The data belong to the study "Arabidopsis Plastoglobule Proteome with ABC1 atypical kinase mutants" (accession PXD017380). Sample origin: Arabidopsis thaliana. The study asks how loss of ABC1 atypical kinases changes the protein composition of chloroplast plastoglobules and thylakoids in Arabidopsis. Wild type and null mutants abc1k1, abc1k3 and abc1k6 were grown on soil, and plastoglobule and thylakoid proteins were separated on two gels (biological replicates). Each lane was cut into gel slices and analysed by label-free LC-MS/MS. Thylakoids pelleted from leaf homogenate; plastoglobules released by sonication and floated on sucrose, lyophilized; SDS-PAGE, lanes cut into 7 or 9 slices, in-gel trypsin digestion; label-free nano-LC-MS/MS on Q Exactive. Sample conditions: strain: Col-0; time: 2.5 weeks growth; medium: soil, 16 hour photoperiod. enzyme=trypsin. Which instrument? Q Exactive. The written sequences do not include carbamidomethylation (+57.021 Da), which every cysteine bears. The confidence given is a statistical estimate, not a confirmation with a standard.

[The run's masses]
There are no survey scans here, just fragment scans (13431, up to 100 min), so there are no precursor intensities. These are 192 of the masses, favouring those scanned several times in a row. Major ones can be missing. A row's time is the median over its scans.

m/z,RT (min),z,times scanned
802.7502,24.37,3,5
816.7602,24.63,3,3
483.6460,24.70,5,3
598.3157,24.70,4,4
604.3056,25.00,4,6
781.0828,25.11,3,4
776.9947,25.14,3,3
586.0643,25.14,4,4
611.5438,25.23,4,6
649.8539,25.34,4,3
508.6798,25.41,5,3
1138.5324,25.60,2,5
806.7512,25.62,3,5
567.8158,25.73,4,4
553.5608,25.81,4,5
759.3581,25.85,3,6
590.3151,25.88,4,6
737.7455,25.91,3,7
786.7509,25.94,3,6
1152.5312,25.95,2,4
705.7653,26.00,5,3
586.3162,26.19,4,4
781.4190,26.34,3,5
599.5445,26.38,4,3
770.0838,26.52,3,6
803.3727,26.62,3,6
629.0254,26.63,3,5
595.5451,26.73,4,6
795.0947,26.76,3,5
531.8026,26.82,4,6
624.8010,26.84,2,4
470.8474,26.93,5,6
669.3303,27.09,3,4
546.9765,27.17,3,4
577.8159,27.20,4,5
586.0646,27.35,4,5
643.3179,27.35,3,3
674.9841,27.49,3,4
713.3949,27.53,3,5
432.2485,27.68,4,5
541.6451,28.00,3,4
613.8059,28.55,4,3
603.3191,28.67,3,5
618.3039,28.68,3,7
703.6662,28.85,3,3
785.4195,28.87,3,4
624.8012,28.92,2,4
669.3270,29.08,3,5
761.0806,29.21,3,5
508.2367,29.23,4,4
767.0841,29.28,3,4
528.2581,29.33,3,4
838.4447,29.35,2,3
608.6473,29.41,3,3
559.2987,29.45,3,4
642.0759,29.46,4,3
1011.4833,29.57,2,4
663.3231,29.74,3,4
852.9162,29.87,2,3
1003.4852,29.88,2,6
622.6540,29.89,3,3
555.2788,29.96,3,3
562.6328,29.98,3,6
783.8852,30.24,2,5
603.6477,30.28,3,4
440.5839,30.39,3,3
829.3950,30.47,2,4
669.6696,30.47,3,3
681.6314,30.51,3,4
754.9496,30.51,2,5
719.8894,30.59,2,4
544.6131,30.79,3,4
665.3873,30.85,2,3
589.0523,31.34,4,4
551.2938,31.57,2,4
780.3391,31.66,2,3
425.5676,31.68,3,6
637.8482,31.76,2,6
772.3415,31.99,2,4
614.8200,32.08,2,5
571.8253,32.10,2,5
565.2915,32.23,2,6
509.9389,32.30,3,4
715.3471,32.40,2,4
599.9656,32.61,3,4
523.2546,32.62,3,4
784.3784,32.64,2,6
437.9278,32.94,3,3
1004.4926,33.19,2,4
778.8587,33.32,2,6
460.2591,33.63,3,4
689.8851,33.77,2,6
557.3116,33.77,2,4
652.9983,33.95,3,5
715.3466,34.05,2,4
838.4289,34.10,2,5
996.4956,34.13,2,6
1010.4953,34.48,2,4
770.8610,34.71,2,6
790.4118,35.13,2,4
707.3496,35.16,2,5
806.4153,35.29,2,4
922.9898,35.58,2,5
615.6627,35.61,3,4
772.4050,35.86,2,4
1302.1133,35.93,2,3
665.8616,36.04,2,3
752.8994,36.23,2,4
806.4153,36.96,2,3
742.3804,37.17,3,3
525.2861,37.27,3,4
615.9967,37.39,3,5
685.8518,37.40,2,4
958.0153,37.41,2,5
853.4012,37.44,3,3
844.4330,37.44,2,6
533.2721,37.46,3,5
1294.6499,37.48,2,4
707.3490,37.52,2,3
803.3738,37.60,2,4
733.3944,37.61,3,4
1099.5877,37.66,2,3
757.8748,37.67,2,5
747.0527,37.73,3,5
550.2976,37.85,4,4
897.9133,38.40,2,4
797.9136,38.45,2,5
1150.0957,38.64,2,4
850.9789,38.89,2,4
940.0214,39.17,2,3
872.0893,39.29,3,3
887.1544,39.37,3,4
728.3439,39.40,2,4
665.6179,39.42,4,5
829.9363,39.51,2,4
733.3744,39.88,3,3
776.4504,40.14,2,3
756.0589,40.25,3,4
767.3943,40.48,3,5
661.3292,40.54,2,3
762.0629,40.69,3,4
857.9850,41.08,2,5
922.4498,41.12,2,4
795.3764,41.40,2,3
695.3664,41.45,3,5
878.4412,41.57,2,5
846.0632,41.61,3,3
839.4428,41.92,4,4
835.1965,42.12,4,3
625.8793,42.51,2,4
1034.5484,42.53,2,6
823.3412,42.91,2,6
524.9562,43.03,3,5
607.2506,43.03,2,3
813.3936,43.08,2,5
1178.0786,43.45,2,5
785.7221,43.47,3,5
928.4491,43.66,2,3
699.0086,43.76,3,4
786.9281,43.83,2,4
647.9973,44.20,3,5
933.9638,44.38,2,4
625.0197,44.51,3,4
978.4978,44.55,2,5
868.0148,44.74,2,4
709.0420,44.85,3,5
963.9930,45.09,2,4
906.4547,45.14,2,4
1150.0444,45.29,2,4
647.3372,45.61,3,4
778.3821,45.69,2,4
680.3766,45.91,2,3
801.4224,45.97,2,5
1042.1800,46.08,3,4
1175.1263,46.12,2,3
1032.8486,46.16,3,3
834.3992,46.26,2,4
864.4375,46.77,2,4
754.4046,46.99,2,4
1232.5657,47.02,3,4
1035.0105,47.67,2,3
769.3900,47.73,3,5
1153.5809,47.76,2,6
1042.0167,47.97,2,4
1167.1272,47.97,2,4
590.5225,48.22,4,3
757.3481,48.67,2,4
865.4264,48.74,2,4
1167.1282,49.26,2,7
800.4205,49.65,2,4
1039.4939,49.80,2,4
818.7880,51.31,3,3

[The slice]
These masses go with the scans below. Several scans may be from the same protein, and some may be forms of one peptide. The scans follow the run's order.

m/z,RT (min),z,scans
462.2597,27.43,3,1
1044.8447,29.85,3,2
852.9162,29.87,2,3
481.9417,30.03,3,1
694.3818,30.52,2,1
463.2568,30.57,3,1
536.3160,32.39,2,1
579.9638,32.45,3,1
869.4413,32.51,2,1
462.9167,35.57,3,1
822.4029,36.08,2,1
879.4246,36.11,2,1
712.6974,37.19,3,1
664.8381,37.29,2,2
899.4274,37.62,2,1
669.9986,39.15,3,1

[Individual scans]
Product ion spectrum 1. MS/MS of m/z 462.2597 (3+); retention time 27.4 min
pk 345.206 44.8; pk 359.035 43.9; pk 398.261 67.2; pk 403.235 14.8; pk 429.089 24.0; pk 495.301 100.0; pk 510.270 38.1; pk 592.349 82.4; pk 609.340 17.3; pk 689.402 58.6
Plausible peptides:
1. LANPNVSPPPPPGK (confidence 0.90)
Source protein: hypothetical protein (AT9943_LOCUS16906, A0A7G2F1K9)
Peak labels: {"y5": 495.301, "y6": 592.349, "y7": 689.402, "y7^2": 345.206, "b5": 510.270, "b6": 609.340}

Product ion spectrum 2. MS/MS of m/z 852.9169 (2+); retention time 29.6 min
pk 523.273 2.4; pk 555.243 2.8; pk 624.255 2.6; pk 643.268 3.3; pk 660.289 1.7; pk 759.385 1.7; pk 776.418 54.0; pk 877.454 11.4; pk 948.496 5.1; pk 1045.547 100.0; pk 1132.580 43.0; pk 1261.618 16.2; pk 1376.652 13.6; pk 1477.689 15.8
Plausible peptides:
1. LNTDESPATPGQYGVR (confidence 0.99)
Source protein: Thioredoxin M1, chloroplastic (At1g03680, O48737)
Peak labels: {"y10": 1045.547, "y7": 776.418, "y11": 1132.580, "y12": 1261.618, "y14": 1477.689, "y13": 1376.652, "y8": 877.454, "y9": 948.496, "b6-NH3": 643.268, "b5-H2O": 555.243, "y10^2": 523.273, "b6": 660.289, "y7-NH3": 759.385}

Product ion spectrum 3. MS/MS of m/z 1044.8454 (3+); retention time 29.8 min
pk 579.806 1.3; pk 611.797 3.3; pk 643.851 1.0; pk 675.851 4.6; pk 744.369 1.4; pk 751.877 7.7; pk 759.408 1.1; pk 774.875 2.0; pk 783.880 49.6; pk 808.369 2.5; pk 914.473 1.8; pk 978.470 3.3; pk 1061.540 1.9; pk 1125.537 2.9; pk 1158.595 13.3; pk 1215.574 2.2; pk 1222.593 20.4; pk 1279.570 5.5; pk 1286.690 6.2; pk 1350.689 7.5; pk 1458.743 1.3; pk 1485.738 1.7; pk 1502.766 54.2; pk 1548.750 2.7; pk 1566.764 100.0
Plausible peptides: unknown

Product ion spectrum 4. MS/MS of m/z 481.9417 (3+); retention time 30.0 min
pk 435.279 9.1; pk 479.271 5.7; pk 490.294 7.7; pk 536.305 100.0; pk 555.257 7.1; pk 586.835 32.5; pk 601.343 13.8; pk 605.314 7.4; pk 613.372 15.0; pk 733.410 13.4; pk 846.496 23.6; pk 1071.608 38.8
Plausible peptides:
1. SALTPQLKDTLEK (confidence 0.99)
Source protein: Monothiol glutaredoxin-S14, chloroplastic (GRXS14, Q84Y95)
Peak labels: {"y9^2": 536.305, "y9": 1071.608, "y10^2": 586.835, "y7": 846.496, "y6": 733.410, "y4": 490.294, "y5": 605.314, "y8-NH3^2": 479.271}

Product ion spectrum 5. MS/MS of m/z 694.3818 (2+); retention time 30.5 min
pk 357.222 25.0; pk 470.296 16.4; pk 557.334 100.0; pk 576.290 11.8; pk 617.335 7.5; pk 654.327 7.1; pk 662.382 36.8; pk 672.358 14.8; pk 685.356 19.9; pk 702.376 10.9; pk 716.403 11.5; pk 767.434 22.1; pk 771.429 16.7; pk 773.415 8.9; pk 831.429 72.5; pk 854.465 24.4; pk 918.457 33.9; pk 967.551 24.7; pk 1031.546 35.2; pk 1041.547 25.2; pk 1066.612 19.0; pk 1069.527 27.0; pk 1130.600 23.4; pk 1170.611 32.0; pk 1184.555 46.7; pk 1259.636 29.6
Plausible peptides:
1. KEVIM(ox)VDPLEAK (confidence 0.99)
Source protein: hypothetical protein (AT9943_LOCUS16906, A0A7G2F1K9)
Peak labels: {"y5": 557.334, "b7": 831.429, "p-CH4SO^2": 662.382, "y9": 1031.546, "y8": 918.457, "b10": 1170.611, "y11": 1259.636, "b9": 1041.547, "y9-CH4SO": 967.551, "y8-CH4SO": 854.465, "y10": 1130.600, "b7-CH4SO": 767.434, "y10-CH4SO": 1066.612, "y7": 771.429, "b4": 470.296, "y6": 672.358, "b6": 716.403, "b5": 617.335}

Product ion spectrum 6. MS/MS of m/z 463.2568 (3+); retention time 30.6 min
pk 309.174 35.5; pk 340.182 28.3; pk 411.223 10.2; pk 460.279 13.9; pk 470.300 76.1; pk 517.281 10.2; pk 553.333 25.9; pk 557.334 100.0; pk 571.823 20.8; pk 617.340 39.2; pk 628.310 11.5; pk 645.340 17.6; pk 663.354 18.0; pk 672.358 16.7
Same neutral mass as scan 5, in a different charge state and at about the same time. The peaks in common include that scan's b4, b5, y5 and y6.
Plausible peptides:
1. KEVIM(ox)VDPLEAK (confidence 0.90)
Source protein: hypothetical protein (AT9943_LOCUS16906, A0A7G2F1K9)
Peak labels: {"y5": 557.334, "b4": 470.300, "b5": 617.340, "b5^2": 309.174, "b3-NH3": 340.182, "y6": 672.358, "y4": 460.279}

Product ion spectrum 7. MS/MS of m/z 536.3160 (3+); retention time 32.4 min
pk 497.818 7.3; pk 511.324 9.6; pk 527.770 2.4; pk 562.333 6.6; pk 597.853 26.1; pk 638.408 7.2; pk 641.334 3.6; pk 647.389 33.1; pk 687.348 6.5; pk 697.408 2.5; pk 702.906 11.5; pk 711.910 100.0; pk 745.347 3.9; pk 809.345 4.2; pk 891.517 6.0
Plausible peptides:
1. AIEVAETVRPVPGLR (confidence 0.90)
Source protein: Large ribosomal subunit protein bL19cy (At5g47190, Q8RXX5)
Peak labels: {"y13^2": 711.910, "y12^2": 647.389, "y11^2": 597.853, "y13-H2O^2": 702.906, "y9^2": 497.818, "y6": 638.408, "y10^2": 562.333}

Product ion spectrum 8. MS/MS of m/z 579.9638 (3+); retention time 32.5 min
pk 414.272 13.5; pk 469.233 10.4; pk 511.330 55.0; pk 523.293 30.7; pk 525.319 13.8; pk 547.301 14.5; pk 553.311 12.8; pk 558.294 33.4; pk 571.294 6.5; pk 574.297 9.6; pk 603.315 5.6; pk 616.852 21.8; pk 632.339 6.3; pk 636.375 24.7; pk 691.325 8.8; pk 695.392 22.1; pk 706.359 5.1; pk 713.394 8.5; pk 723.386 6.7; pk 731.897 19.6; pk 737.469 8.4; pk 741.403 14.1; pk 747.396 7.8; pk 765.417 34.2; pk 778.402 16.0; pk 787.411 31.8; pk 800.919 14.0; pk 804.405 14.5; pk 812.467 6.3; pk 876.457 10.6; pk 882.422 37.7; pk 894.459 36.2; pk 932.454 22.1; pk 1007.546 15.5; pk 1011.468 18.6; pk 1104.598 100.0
Plausible peptides:
1. M(ox)QTEKPLEELYNVK (confidence 0.99)
Source protein: (S)-ureidoglycine aminohydrolase cupin domain-containing protein (Q8LCZ1)
Peak labels: {"y9": 1104.598, "y7": 894.459, "y6": 765.417, "y13-NH3^2": 787.411, "y4": 523.293, "y5": 636.375, "y10^2": 616.852, "y12^2": 731.897, "y8": 1007.546, "y7-H2O": 876.457, "internal PLEE": 469.233, "y12-NH3^2": 723.386}

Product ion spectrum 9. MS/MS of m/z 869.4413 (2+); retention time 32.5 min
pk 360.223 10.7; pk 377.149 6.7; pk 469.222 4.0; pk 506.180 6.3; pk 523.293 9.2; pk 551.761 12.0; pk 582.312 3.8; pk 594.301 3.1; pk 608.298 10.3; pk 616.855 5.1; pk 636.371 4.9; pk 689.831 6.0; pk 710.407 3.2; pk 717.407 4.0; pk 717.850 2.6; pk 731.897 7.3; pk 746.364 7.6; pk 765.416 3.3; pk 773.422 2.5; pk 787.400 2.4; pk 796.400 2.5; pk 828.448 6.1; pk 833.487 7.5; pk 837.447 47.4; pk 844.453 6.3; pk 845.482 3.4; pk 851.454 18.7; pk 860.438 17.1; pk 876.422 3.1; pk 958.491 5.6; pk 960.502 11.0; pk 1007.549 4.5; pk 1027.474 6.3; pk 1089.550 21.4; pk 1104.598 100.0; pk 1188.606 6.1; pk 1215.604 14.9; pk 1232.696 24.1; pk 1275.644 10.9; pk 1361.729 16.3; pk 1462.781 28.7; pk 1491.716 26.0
The same neutral mass as scan 8, in a different charge state and at about the same time. Shared peaks include that scan's y4, y5, y6, y8, y9, y10^2 and y12^2.
Plausible peptides:
1. M(ox)QTEKPLEELYNVK (confidence 0.99)
Source protein: (S)-ureidoglycine aminohydrolase cupin domain-containing protein (Q8LCZ1)
Peak labels: {"y9": 1104.598, "p-CH4SO^2": 837.447, "y12": 1462.781, "y10": 1232.696, "p-H2O^2": 860.438, "y11": 1361.729, "b10": 1215.604, "b9^2": 551.761, "y3": 360.223, "b10^2": 608.298, "y4": 523.293, "y12^2": 731.897, "b3": 377.149, "b11^2": 689.831, "y10^2": 616.855, "y5": 636.371, "y8": 1007.549, "internal PLEEL": 582.312, "y6": 765.416, "b13^2": 796.400, "y13-NH3^2": 787.400}

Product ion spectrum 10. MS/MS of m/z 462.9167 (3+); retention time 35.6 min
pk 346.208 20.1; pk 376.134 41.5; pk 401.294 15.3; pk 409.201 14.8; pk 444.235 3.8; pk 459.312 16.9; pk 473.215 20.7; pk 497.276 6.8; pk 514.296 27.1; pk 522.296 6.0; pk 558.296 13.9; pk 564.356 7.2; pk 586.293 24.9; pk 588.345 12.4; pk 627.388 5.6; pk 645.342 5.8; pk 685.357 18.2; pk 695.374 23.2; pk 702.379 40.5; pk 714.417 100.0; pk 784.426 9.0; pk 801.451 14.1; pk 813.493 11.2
Plausible peptides:
1. M(ox)IDPIVNELAQK (confidence 0.90)
Source protein: Thioredoxin M1, chloroplastic (At1g03680, O48737)
Peak labels: {"y6": 702.379, "b5": 586.293, "b4": 473.215, "y3": 346.208, "b6": 685.357, "y7": 801.451, "a5": 558.296, "y5": 588.345, "y7-NH3": 784.426, "b5-CH4SO": 522.296}

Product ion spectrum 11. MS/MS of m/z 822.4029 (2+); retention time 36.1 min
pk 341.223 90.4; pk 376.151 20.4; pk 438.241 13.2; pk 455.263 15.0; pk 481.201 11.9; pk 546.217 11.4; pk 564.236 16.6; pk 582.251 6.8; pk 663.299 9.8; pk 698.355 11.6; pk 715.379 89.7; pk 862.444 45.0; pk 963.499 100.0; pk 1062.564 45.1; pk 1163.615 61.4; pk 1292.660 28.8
Plausible peptides:
1. STYETVTFPYNPPK (confidence 0.99)
Source protein: Uncharacterized protein (AXX17_At3g46660, A0A384KXG3)
Peak labels: {"y8": 963.499, "y3": 341.223, "y6": 715.379, "y10": 1163.615, "y9": 1062.564, "y7": 862.444, "y11": 1292.660, "b5-H2O": 564.236, "y4": 455.263, "y4-NH3": 438.241, "b4": 481.201, "y6-NH3": 698.355, "b6-H2O": 663.299, "b5": 582.251}

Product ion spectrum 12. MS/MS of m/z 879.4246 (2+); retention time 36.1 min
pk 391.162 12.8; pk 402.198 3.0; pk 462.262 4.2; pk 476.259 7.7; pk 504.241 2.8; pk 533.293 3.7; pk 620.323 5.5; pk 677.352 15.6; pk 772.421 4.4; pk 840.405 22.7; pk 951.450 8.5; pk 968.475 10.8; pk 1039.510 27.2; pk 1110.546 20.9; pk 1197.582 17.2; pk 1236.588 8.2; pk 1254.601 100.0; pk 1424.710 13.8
Plausible peptides:
1. GEFGIGSAAQYGSADLSK (confidence 0.99)
Source protein: Thylakoid lumenal protein TL20.3, chloroplastic (TL20.3, Q8H1Q1)
Peak labels: {"y13": 1254.601, "y10": 1039.510, "y8": 840.405, "y11": 1110.546, "y12": 1197.582, "y7": 677.352, "y15": 1424.710, "b4": 391.162, "y9": 968.475, "y9-NH3": 951.450, "y13-H2O": 1236.588, "y6": 620.323, "y4": 462.262, "y5": 533.293, "b5": 504.241}

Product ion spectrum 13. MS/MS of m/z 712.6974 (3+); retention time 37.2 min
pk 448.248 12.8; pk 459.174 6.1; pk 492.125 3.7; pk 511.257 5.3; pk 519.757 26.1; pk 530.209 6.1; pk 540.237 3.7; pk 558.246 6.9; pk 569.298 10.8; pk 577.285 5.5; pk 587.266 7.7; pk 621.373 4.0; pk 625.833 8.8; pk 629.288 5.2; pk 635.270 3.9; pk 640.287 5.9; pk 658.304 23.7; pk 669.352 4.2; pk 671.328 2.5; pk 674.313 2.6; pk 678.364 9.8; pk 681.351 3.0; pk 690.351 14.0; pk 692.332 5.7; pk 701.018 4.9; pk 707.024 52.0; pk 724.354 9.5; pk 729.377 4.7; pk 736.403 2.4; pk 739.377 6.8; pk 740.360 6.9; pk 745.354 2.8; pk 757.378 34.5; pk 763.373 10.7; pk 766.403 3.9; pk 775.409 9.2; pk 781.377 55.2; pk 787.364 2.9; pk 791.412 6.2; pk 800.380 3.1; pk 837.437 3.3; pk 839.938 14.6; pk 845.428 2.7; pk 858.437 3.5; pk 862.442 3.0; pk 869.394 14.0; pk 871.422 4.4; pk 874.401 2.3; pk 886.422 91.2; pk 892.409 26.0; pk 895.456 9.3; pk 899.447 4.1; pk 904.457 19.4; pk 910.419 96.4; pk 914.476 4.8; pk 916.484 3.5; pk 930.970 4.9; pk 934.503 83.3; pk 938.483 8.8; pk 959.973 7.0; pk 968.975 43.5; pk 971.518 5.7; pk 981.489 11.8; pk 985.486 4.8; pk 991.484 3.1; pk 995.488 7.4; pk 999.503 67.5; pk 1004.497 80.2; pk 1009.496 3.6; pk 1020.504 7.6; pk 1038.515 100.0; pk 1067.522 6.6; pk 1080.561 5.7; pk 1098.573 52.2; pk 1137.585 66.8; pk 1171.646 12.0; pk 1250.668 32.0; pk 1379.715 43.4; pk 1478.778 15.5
Plausible peptides:
1. KAEEEAVEIVKEGFETAEK (confidence 0.99)
Source protein: YCF37 (AXX17_At2g19300, A0A178VUP0)
Peak labels: {"y9": 1038.515, "y8": 910.419, "b8": 886.422, "y18^2": 1004.497, "b9": 999.503, "y10": 1137.585, "y7": 781.377, "b10": 1098.573, "p-NH3^3": 707.024, "y17^2": 968.975, "y12": 1379.715, "b7": 757.378, "y11": 1250.668, "y9^2": 519.757, "y8-H2O": 892.409, "b6": 658.304, "y16^2": 904.457, "y13": 1478.778, "y15^2": 839.938, "y12^2": 690.351, "b8-NH3": 869.394, "y4": 448.248, "b9-H2O": 981.489, "y10^2": 569.298, "y7-H2O": 763.373, "b12^2": 678.364, "y6": 724.354, "b16^2": 895.456, "y14^2": 775.409, "y11^2": 625.833, "b5": 587.266, "y9-H2O": 1020.504, "b18^2": 995.488, "y17-H2O^2": 959.973, "b7-NH3": 740.360, "internal AEEE": 459.174, "b6-H2O": 640.287, "b10-H2O": 1080.561, "y5": 577.285, "b17^2": 930.970, "a7": 729.377, "b12-H2O^2": 669.352, "y14-H2O^2": 766.403, "y12-H2O^2": 681.351}

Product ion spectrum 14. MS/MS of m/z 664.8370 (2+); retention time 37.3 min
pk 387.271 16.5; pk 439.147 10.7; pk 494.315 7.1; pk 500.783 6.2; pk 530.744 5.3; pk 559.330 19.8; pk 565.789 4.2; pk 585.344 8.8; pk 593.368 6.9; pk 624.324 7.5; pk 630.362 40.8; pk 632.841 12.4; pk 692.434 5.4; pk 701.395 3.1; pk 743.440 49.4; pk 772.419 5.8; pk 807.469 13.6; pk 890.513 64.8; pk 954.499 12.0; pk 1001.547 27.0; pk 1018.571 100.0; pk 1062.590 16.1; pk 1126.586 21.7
Plausible peptides:
1. YM(ox)QFLAGDLVR (confidence 0.99)
Source protein: (S)-ureidoglycine aminohydrolase cupin domain-containing protein (Q8LCZ1)
Peak labels: {"y9": 1018.571, "y8": 890.513, "y7": 743.440, "y6": 630.362, "y9-NH3": 1001.547, "y5": 559.330, "y3": 387.271, "p-CH4SO^2": 632.841, "y9-H2O^2": 500.783}

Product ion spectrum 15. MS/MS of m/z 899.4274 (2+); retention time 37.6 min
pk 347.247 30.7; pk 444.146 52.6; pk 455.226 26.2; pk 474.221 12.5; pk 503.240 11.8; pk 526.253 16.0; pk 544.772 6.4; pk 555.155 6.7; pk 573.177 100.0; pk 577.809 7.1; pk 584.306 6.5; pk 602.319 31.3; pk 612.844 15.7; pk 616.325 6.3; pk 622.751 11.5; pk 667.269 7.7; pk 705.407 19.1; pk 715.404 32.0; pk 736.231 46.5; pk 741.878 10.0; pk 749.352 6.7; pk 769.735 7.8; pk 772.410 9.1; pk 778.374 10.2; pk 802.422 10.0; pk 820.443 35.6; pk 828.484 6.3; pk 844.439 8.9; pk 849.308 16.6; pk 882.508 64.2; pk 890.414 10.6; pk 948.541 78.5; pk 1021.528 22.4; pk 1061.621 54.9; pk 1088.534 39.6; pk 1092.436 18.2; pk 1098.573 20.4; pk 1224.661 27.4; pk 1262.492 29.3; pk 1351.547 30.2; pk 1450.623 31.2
Plausible peptides: no reliable match

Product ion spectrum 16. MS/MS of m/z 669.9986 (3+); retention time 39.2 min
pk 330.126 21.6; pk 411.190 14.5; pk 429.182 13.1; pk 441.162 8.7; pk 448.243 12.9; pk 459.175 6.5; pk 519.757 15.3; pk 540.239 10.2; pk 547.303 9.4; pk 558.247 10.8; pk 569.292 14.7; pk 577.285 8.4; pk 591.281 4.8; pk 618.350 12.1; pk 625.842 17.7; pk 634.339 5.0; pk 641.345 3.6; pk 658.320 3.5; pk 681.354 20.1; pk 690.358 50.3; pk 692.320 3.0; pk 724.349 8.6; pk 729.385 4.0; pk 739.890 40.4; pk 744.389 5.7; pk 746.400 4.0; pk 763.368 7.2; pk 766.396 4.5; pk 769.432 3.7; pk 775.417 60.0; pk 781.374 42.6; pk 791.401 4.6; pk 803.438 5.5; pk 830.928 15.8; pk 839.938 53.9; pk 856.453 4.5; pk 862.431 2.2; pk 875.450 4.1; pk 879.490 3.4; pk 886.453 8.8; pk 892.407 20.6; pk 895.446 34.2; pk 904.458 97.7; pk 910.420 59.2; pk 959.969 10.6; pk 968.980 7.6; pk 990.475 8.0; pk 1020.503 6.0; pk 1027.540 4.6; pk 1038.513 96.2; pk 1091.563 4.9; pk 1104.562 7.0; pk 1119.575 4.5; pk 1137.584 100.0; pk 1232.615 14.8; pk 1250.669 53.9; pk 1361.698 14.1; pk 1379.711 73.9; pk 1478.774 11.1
Relative to scan 13, the neutral mass is about 128.10 Da lighter. The peaks in common include scan 13's y11^2, y12, y12^2, y13, y14^2, y15^2, y16^2 and y17^2. Shifted by that mass: scan 13's b5 to 459.175 (b4 here).
Plausible peptides:
1. AEEEAVEIVKEGFETAEK (confidence 0.99)
Source protein: YCF37 (AXX17_At2g19300, A0A178VUP0)
Peak labels: {"y10": 1137.584, "y16^2": 904.458, "y9": 1038.513, "y12": 1379.711, "y14^2": 775.417, "y8": 910.420, "y15^2": 839.938, "y11": 1250.669, "y12^2": 690.358, "y7": 781.374, "y13^2": 739.890, "y16-H2O^2": 895.446, "b3": 330.126, "y8-H2O": 892.407, "y12-H2O^2": 681.354, "y11^2": 625.842, "y15-H2O^2": 830.928, "y9^2": 519.757, "y10^2": 569.292, "y12-H2O": 1361.698, "y4": 448.243, "y13": 1478.774, "y17-H2O^2": 959.969, "b4-H2O": 441.162, "y6": 724.349, "y5": 577.285, "y17^2": 968.980, "y7-H2O": 763.368, "b4": 459.175, "y9-H2O": 1020.503, "y10-H2O": 1119.575, "y14-H2O^2": 766.396}

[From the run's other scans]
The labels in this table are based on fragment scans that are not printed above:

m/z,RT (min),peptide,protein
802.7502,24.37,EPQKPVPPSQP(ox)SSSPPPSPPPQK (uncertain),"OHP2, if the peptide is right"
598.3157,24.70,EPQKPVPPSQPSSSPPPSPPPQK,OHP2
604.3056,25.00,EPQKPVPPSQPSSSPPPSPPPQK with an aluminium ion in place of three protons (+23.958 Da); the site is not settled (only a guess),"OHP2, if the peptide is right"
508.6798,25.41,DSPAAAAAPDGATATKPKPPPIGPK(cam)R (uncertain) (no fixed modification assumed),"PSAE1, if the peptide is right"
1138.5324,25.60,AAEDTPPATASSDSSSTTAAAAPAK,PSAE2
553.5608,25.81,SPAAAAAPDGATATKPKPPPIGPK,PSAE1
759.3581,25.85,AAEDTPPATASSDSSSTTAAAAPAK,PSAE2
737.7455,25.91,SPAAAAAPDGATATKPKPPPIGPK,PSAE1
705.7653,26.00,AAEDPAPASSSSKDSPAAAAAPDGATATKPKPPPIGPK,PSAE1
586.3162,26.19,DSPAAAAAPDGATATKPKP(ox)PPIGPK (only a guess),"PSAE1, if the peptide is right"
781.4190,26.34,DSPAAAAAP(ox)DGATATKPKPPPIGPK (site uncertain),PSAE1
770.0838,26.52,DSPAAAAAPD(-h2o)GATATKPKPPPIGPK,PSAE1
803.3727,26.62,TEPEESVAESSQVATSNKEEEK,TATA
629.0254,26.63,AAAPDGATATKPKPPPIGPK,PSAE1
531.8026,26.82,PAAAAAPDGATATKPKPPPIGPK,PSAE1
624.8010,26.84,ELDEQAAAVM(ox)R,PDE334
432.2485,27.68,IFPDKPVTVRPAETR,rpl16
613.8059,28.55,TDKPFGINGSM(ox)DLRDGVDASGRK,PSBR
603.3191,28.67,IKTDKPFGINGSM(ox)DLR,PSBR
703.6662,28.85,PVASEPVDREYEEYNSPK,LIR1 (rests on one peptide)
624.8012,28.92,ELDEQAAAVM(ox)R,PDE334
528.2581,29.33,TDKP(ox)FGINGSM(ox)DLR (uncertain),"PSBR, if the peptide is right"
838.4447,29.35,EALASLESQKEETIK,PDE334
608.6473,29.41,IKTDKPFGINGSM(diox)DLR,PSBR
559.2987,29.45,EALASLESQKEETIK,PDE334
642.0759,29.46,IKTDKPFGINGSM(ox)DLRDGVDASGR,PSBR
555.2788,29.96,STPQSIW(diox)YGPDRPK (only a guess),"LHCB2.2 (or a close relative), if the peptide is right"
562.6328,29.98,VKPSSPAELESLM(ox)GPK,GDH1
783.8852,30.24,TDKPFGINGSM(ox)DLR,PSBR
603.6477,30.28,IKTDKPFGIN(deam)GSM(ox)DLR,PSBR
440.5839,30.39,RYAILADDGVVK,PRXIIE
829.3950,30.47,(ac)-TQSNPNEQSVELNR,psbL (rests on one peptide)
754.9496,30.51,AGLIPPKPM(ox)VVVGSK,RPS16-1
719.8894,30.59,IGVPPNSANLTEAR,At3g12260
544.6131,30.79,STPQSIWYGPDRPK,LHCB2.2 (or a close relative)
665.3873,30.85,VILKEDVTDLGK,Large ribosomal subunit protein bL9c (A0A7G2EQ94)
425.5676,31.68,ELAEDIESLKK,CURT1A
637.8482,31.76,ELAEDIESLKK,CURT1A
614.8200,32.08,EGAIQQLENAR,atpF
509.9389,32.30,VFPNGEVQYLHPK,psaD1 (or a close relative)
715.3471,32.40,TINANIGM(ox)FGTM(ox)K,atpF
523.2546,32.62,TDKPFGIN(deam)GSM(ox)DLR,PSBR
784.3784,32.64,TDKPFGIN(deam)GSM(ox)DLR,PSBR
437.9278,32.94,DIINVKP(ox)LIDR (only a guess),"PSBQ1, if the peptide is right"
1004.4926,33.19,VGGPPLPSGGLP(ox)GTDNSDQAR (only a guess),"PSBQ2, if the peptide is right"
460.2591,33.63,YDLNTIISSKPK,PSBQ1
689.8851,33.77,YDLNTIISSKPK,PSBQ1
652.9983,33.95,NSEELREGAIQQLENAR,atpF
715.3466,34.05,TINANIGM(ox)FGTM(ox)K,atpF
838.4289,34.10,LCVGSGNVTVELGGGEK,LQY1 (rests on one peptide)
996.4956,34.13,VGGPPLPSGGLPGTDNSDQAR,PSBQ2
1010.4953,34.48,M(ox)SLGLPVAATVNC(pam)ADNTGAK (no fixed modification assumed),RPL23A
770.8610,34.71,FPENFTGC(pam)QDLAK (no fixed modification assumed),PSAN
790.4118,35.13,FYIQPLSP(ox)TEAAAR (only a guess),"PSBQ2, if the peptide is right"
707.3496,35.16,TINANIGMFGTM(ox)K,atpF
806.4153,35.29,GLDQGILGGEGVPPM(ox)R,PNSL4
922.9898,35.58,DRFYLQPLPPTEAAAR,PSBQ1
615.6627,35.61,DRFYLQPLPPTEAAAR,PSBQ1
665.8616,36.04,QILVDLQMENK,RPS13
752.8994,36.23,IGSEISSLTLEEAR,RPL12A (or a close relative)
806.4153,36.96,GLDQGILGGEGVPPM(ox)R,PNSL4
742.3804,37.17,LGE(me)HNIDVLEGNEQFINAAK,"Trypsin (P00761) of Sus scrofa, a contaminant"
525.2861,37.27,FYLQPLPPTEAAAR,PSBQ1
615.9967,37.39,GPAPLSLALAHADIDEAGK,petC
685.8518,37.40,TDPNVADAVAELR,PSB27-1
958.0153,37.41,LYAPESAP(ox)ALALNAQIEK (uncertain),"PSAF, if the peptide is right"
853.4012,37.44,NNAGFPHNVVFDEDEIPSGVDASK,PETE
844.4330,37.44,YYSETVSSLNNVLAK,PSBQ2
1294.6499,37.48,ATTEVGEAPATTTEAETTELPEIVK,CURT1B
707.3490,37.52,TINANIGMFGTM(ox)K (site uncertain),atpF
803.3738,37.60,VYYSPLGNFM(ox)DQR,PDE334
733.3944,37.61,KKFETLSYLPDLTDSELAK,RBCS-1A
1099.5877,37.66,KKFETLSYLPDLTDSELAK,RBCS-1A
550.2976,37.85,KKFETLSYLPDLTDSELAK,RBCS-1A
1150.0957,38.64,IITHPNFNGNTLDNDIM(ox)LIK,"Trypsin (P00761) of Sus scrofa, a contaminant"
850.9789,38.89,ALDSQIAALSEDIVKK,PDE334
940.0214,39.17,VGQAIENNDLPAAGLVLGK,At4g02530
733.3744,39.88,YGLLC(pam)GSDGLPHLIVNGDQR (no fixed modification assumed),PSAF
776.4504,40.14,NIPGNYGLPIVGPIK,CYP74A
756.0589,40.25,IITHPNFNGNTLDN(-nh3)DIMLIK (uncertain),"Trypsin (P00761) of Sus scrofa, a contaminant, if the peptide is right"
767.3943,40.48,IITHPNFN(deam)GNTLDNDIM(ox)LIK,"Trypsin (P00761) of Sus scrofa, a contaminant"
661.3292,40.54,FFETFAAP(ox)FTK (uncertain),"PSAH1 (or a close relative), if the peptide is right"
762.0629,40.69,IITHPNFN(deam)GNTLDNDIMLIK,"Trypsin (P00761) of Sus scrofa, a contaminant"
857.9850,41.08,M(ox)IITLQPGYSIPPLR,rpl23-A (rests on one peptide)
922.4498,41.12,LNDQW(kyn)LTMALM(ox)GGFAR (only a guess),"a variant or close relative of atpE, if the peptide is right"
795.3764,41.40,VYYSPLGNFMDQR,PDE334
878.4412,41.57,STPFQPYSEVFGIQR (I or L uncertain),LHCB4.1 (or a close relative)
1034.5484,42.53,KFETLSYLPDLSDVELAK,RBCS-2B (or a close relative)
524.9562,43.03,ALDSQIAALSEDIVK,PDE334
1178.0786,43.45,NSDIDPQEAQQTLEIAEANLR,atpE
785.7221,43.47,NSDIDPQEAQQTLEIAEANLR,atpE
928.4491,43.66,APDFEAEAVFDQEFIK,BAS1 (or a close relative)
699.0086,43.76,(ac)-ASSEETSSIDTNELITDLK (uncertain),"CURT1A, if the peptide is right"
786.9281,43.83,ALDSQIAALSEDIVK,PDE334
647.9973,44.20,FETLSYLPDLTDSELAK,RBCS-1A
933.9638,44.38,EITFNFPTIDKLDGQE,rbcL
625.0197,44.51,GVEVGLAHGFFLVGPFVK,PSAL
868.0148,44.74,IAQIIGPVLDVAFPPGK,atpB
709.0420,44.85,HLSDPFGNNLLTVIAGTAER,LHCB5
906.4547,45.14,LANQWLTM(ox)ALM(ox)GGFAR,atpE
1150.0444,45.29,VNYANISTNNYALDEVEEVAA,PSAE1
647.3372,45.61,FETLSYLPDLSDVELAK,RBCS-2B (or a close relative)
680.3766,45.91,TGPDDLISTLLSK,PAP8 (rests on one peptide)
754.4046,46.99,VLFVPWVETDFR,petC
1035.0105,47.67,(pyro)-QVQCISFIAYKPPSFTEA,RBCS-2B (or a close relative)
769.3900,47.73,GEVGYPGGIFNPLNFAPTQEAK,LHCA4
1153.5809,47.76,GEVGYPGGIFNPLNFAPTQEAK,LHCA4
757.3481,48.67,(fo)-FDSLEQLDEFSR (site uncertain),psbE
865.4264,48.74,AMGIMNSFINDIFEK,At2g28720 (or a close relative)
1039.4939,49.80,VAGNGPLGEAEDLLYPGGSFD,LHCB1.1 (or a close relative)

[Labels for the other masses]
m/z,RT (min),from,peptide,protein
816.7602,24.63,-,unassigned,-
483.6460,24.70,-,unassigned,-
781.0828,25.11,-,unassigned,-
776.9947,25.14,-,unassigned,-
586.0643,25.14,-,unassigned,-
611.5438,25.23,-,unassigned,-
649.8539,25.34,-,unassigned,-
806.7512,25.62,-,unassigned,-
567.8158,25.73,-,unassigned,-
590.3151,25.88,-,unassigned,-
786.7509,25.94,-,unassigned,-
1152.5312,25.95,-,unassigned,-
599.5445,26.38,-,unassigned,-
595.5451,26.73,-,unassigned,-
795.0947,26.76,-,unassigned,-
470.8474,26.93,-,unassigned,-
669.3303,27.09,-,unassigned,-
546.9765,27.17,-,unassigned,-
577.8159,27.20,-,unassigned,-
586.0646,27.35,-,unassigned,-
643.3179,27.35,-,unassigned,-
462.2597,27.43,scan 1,LANPNVSPPPPPGK,hypothetical protein (A0A7G2F1K9)
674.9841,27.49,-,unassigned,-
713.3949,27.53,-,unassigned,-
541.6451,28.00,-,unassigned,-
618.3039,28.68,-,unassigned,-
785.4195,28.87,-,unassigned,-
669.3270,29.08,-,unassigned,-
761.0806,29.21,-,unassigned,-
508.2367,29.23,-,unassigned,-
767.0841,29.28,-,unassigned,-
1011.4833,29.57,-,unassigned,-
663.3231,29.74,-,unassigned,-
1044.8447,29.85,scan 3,unassigned,-
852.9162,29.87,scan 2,LNTDESPATPGQYGVR,At1g03680
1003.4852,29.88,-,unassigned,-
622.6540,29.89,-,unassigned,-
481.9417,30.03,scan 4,SALTPQLKDTLEK,GRXS14
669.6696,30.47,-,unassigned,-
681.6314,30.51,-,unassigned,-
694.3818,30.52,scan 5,KEVIM(ox)VDPLEAK,hypothetical protein (A0A7G2F1K9)
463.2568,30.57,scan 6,KEVIM(ox)VDPLEAK,hypothetical protein (A0A7G2F1K9)
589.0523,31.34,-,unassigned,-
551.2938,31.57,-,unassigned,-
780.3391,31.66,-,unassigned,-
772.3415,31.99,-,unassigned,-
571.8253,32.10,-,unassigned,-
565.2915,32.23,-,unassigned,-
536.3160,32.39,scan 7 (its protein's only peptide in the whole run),AIEVAETVRPVPGLR,At5g47190 (rests on one peptide)
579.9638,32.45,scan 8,M(ox)QTEKPLEELYNVK,(S)-ureidoglycine aminohydrolase cupin domain-containing protein (Q8LCZ1)
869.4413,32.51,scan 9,M(ox)QTEKPLEELYNVK,(S)-ureidoglycine aminohydrolase cupin domain-containing protein (Q8LCZ1)
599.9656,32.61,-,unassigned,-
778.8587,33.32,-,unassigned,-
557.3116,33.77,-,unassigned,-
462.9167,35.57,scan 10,M(ox)IDPIVNELAQK,At1g03680
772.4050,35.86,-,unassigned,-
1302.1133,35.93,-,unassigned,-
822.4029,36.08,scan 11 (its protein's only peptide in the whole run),STYETVTFPYNPPK,Uncharacterized protein (A0A384KXG3) (rests on one peptide)
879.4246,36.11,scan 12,GEFGIGSAAQYGSADLSK,TL20.3
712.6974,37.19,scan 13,KAEEEAVEIVKEGFETAEK,YCF37 (A0A178VUP0)
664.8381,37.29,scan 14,YM(ox)QFLAGDLVR,(S)-ureidoglycine aminohydrolase cupin domain-containing protein (Q8LCZ1)
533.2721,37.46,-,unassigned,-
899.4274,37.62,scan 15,unassigned,-
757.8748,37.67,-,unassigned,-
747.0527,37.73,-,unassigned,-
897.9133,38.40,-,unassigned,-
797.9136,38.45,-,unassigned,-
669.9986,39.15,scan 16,AEEEAVEIVKEGFETAEK,YCF37 (A0A178VUP0)
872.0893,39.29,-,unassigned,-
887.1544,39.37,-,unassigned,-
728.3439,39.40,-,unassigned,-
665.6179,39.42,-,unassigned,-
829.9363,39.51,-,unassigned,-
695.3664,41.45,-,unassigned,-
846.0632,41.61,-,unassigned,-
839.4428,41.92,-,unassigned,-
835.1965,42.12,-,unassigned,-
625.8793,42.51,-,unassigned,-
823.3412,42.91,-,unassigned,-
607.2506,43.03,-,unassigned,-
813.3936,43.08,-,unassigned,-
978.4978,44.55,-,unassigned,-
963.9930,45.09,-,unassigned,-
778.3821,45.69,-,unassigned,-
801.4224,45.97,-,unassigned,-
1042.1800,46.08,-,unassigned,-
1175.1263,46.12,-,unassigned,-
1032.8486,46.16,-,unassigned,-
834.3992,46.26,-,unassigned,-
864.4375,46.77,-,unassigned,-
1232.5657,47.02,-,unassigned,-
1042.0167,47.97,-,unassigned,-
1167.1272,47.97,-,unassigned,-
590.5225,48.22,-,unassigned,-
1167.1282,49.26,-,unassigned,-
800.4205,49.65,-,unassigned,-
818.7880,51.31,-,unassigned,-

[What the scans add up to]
- Scans 1, 5 and 6: 2 peptides of hypothetical protein (AT9943_LOCUS16906, A0A7G2F1K9). These scans cover residues 347-360 and 365-376 of its 443 residues.
- Scans 2 and 10: 2 peptides of Thioredoxin M1, chloroplastic (At1g03680, O48737). These scans cover residues 109-120 and 130-145 of its 179 residues.
- Scans 8, 9 and 14: 2 peptides of (S)-ureidoglycine aminohydrolase cupin domain-containing protein (Q8LCZ1). These scans cover residues 34-47 and 102-112 of its 139 residues.
- Scans 13 and 16: 2 peptides of YCF37 (AXX17_At2g19300, A0A178VUP0). These scans cover residues 85-103 of its 167 residues.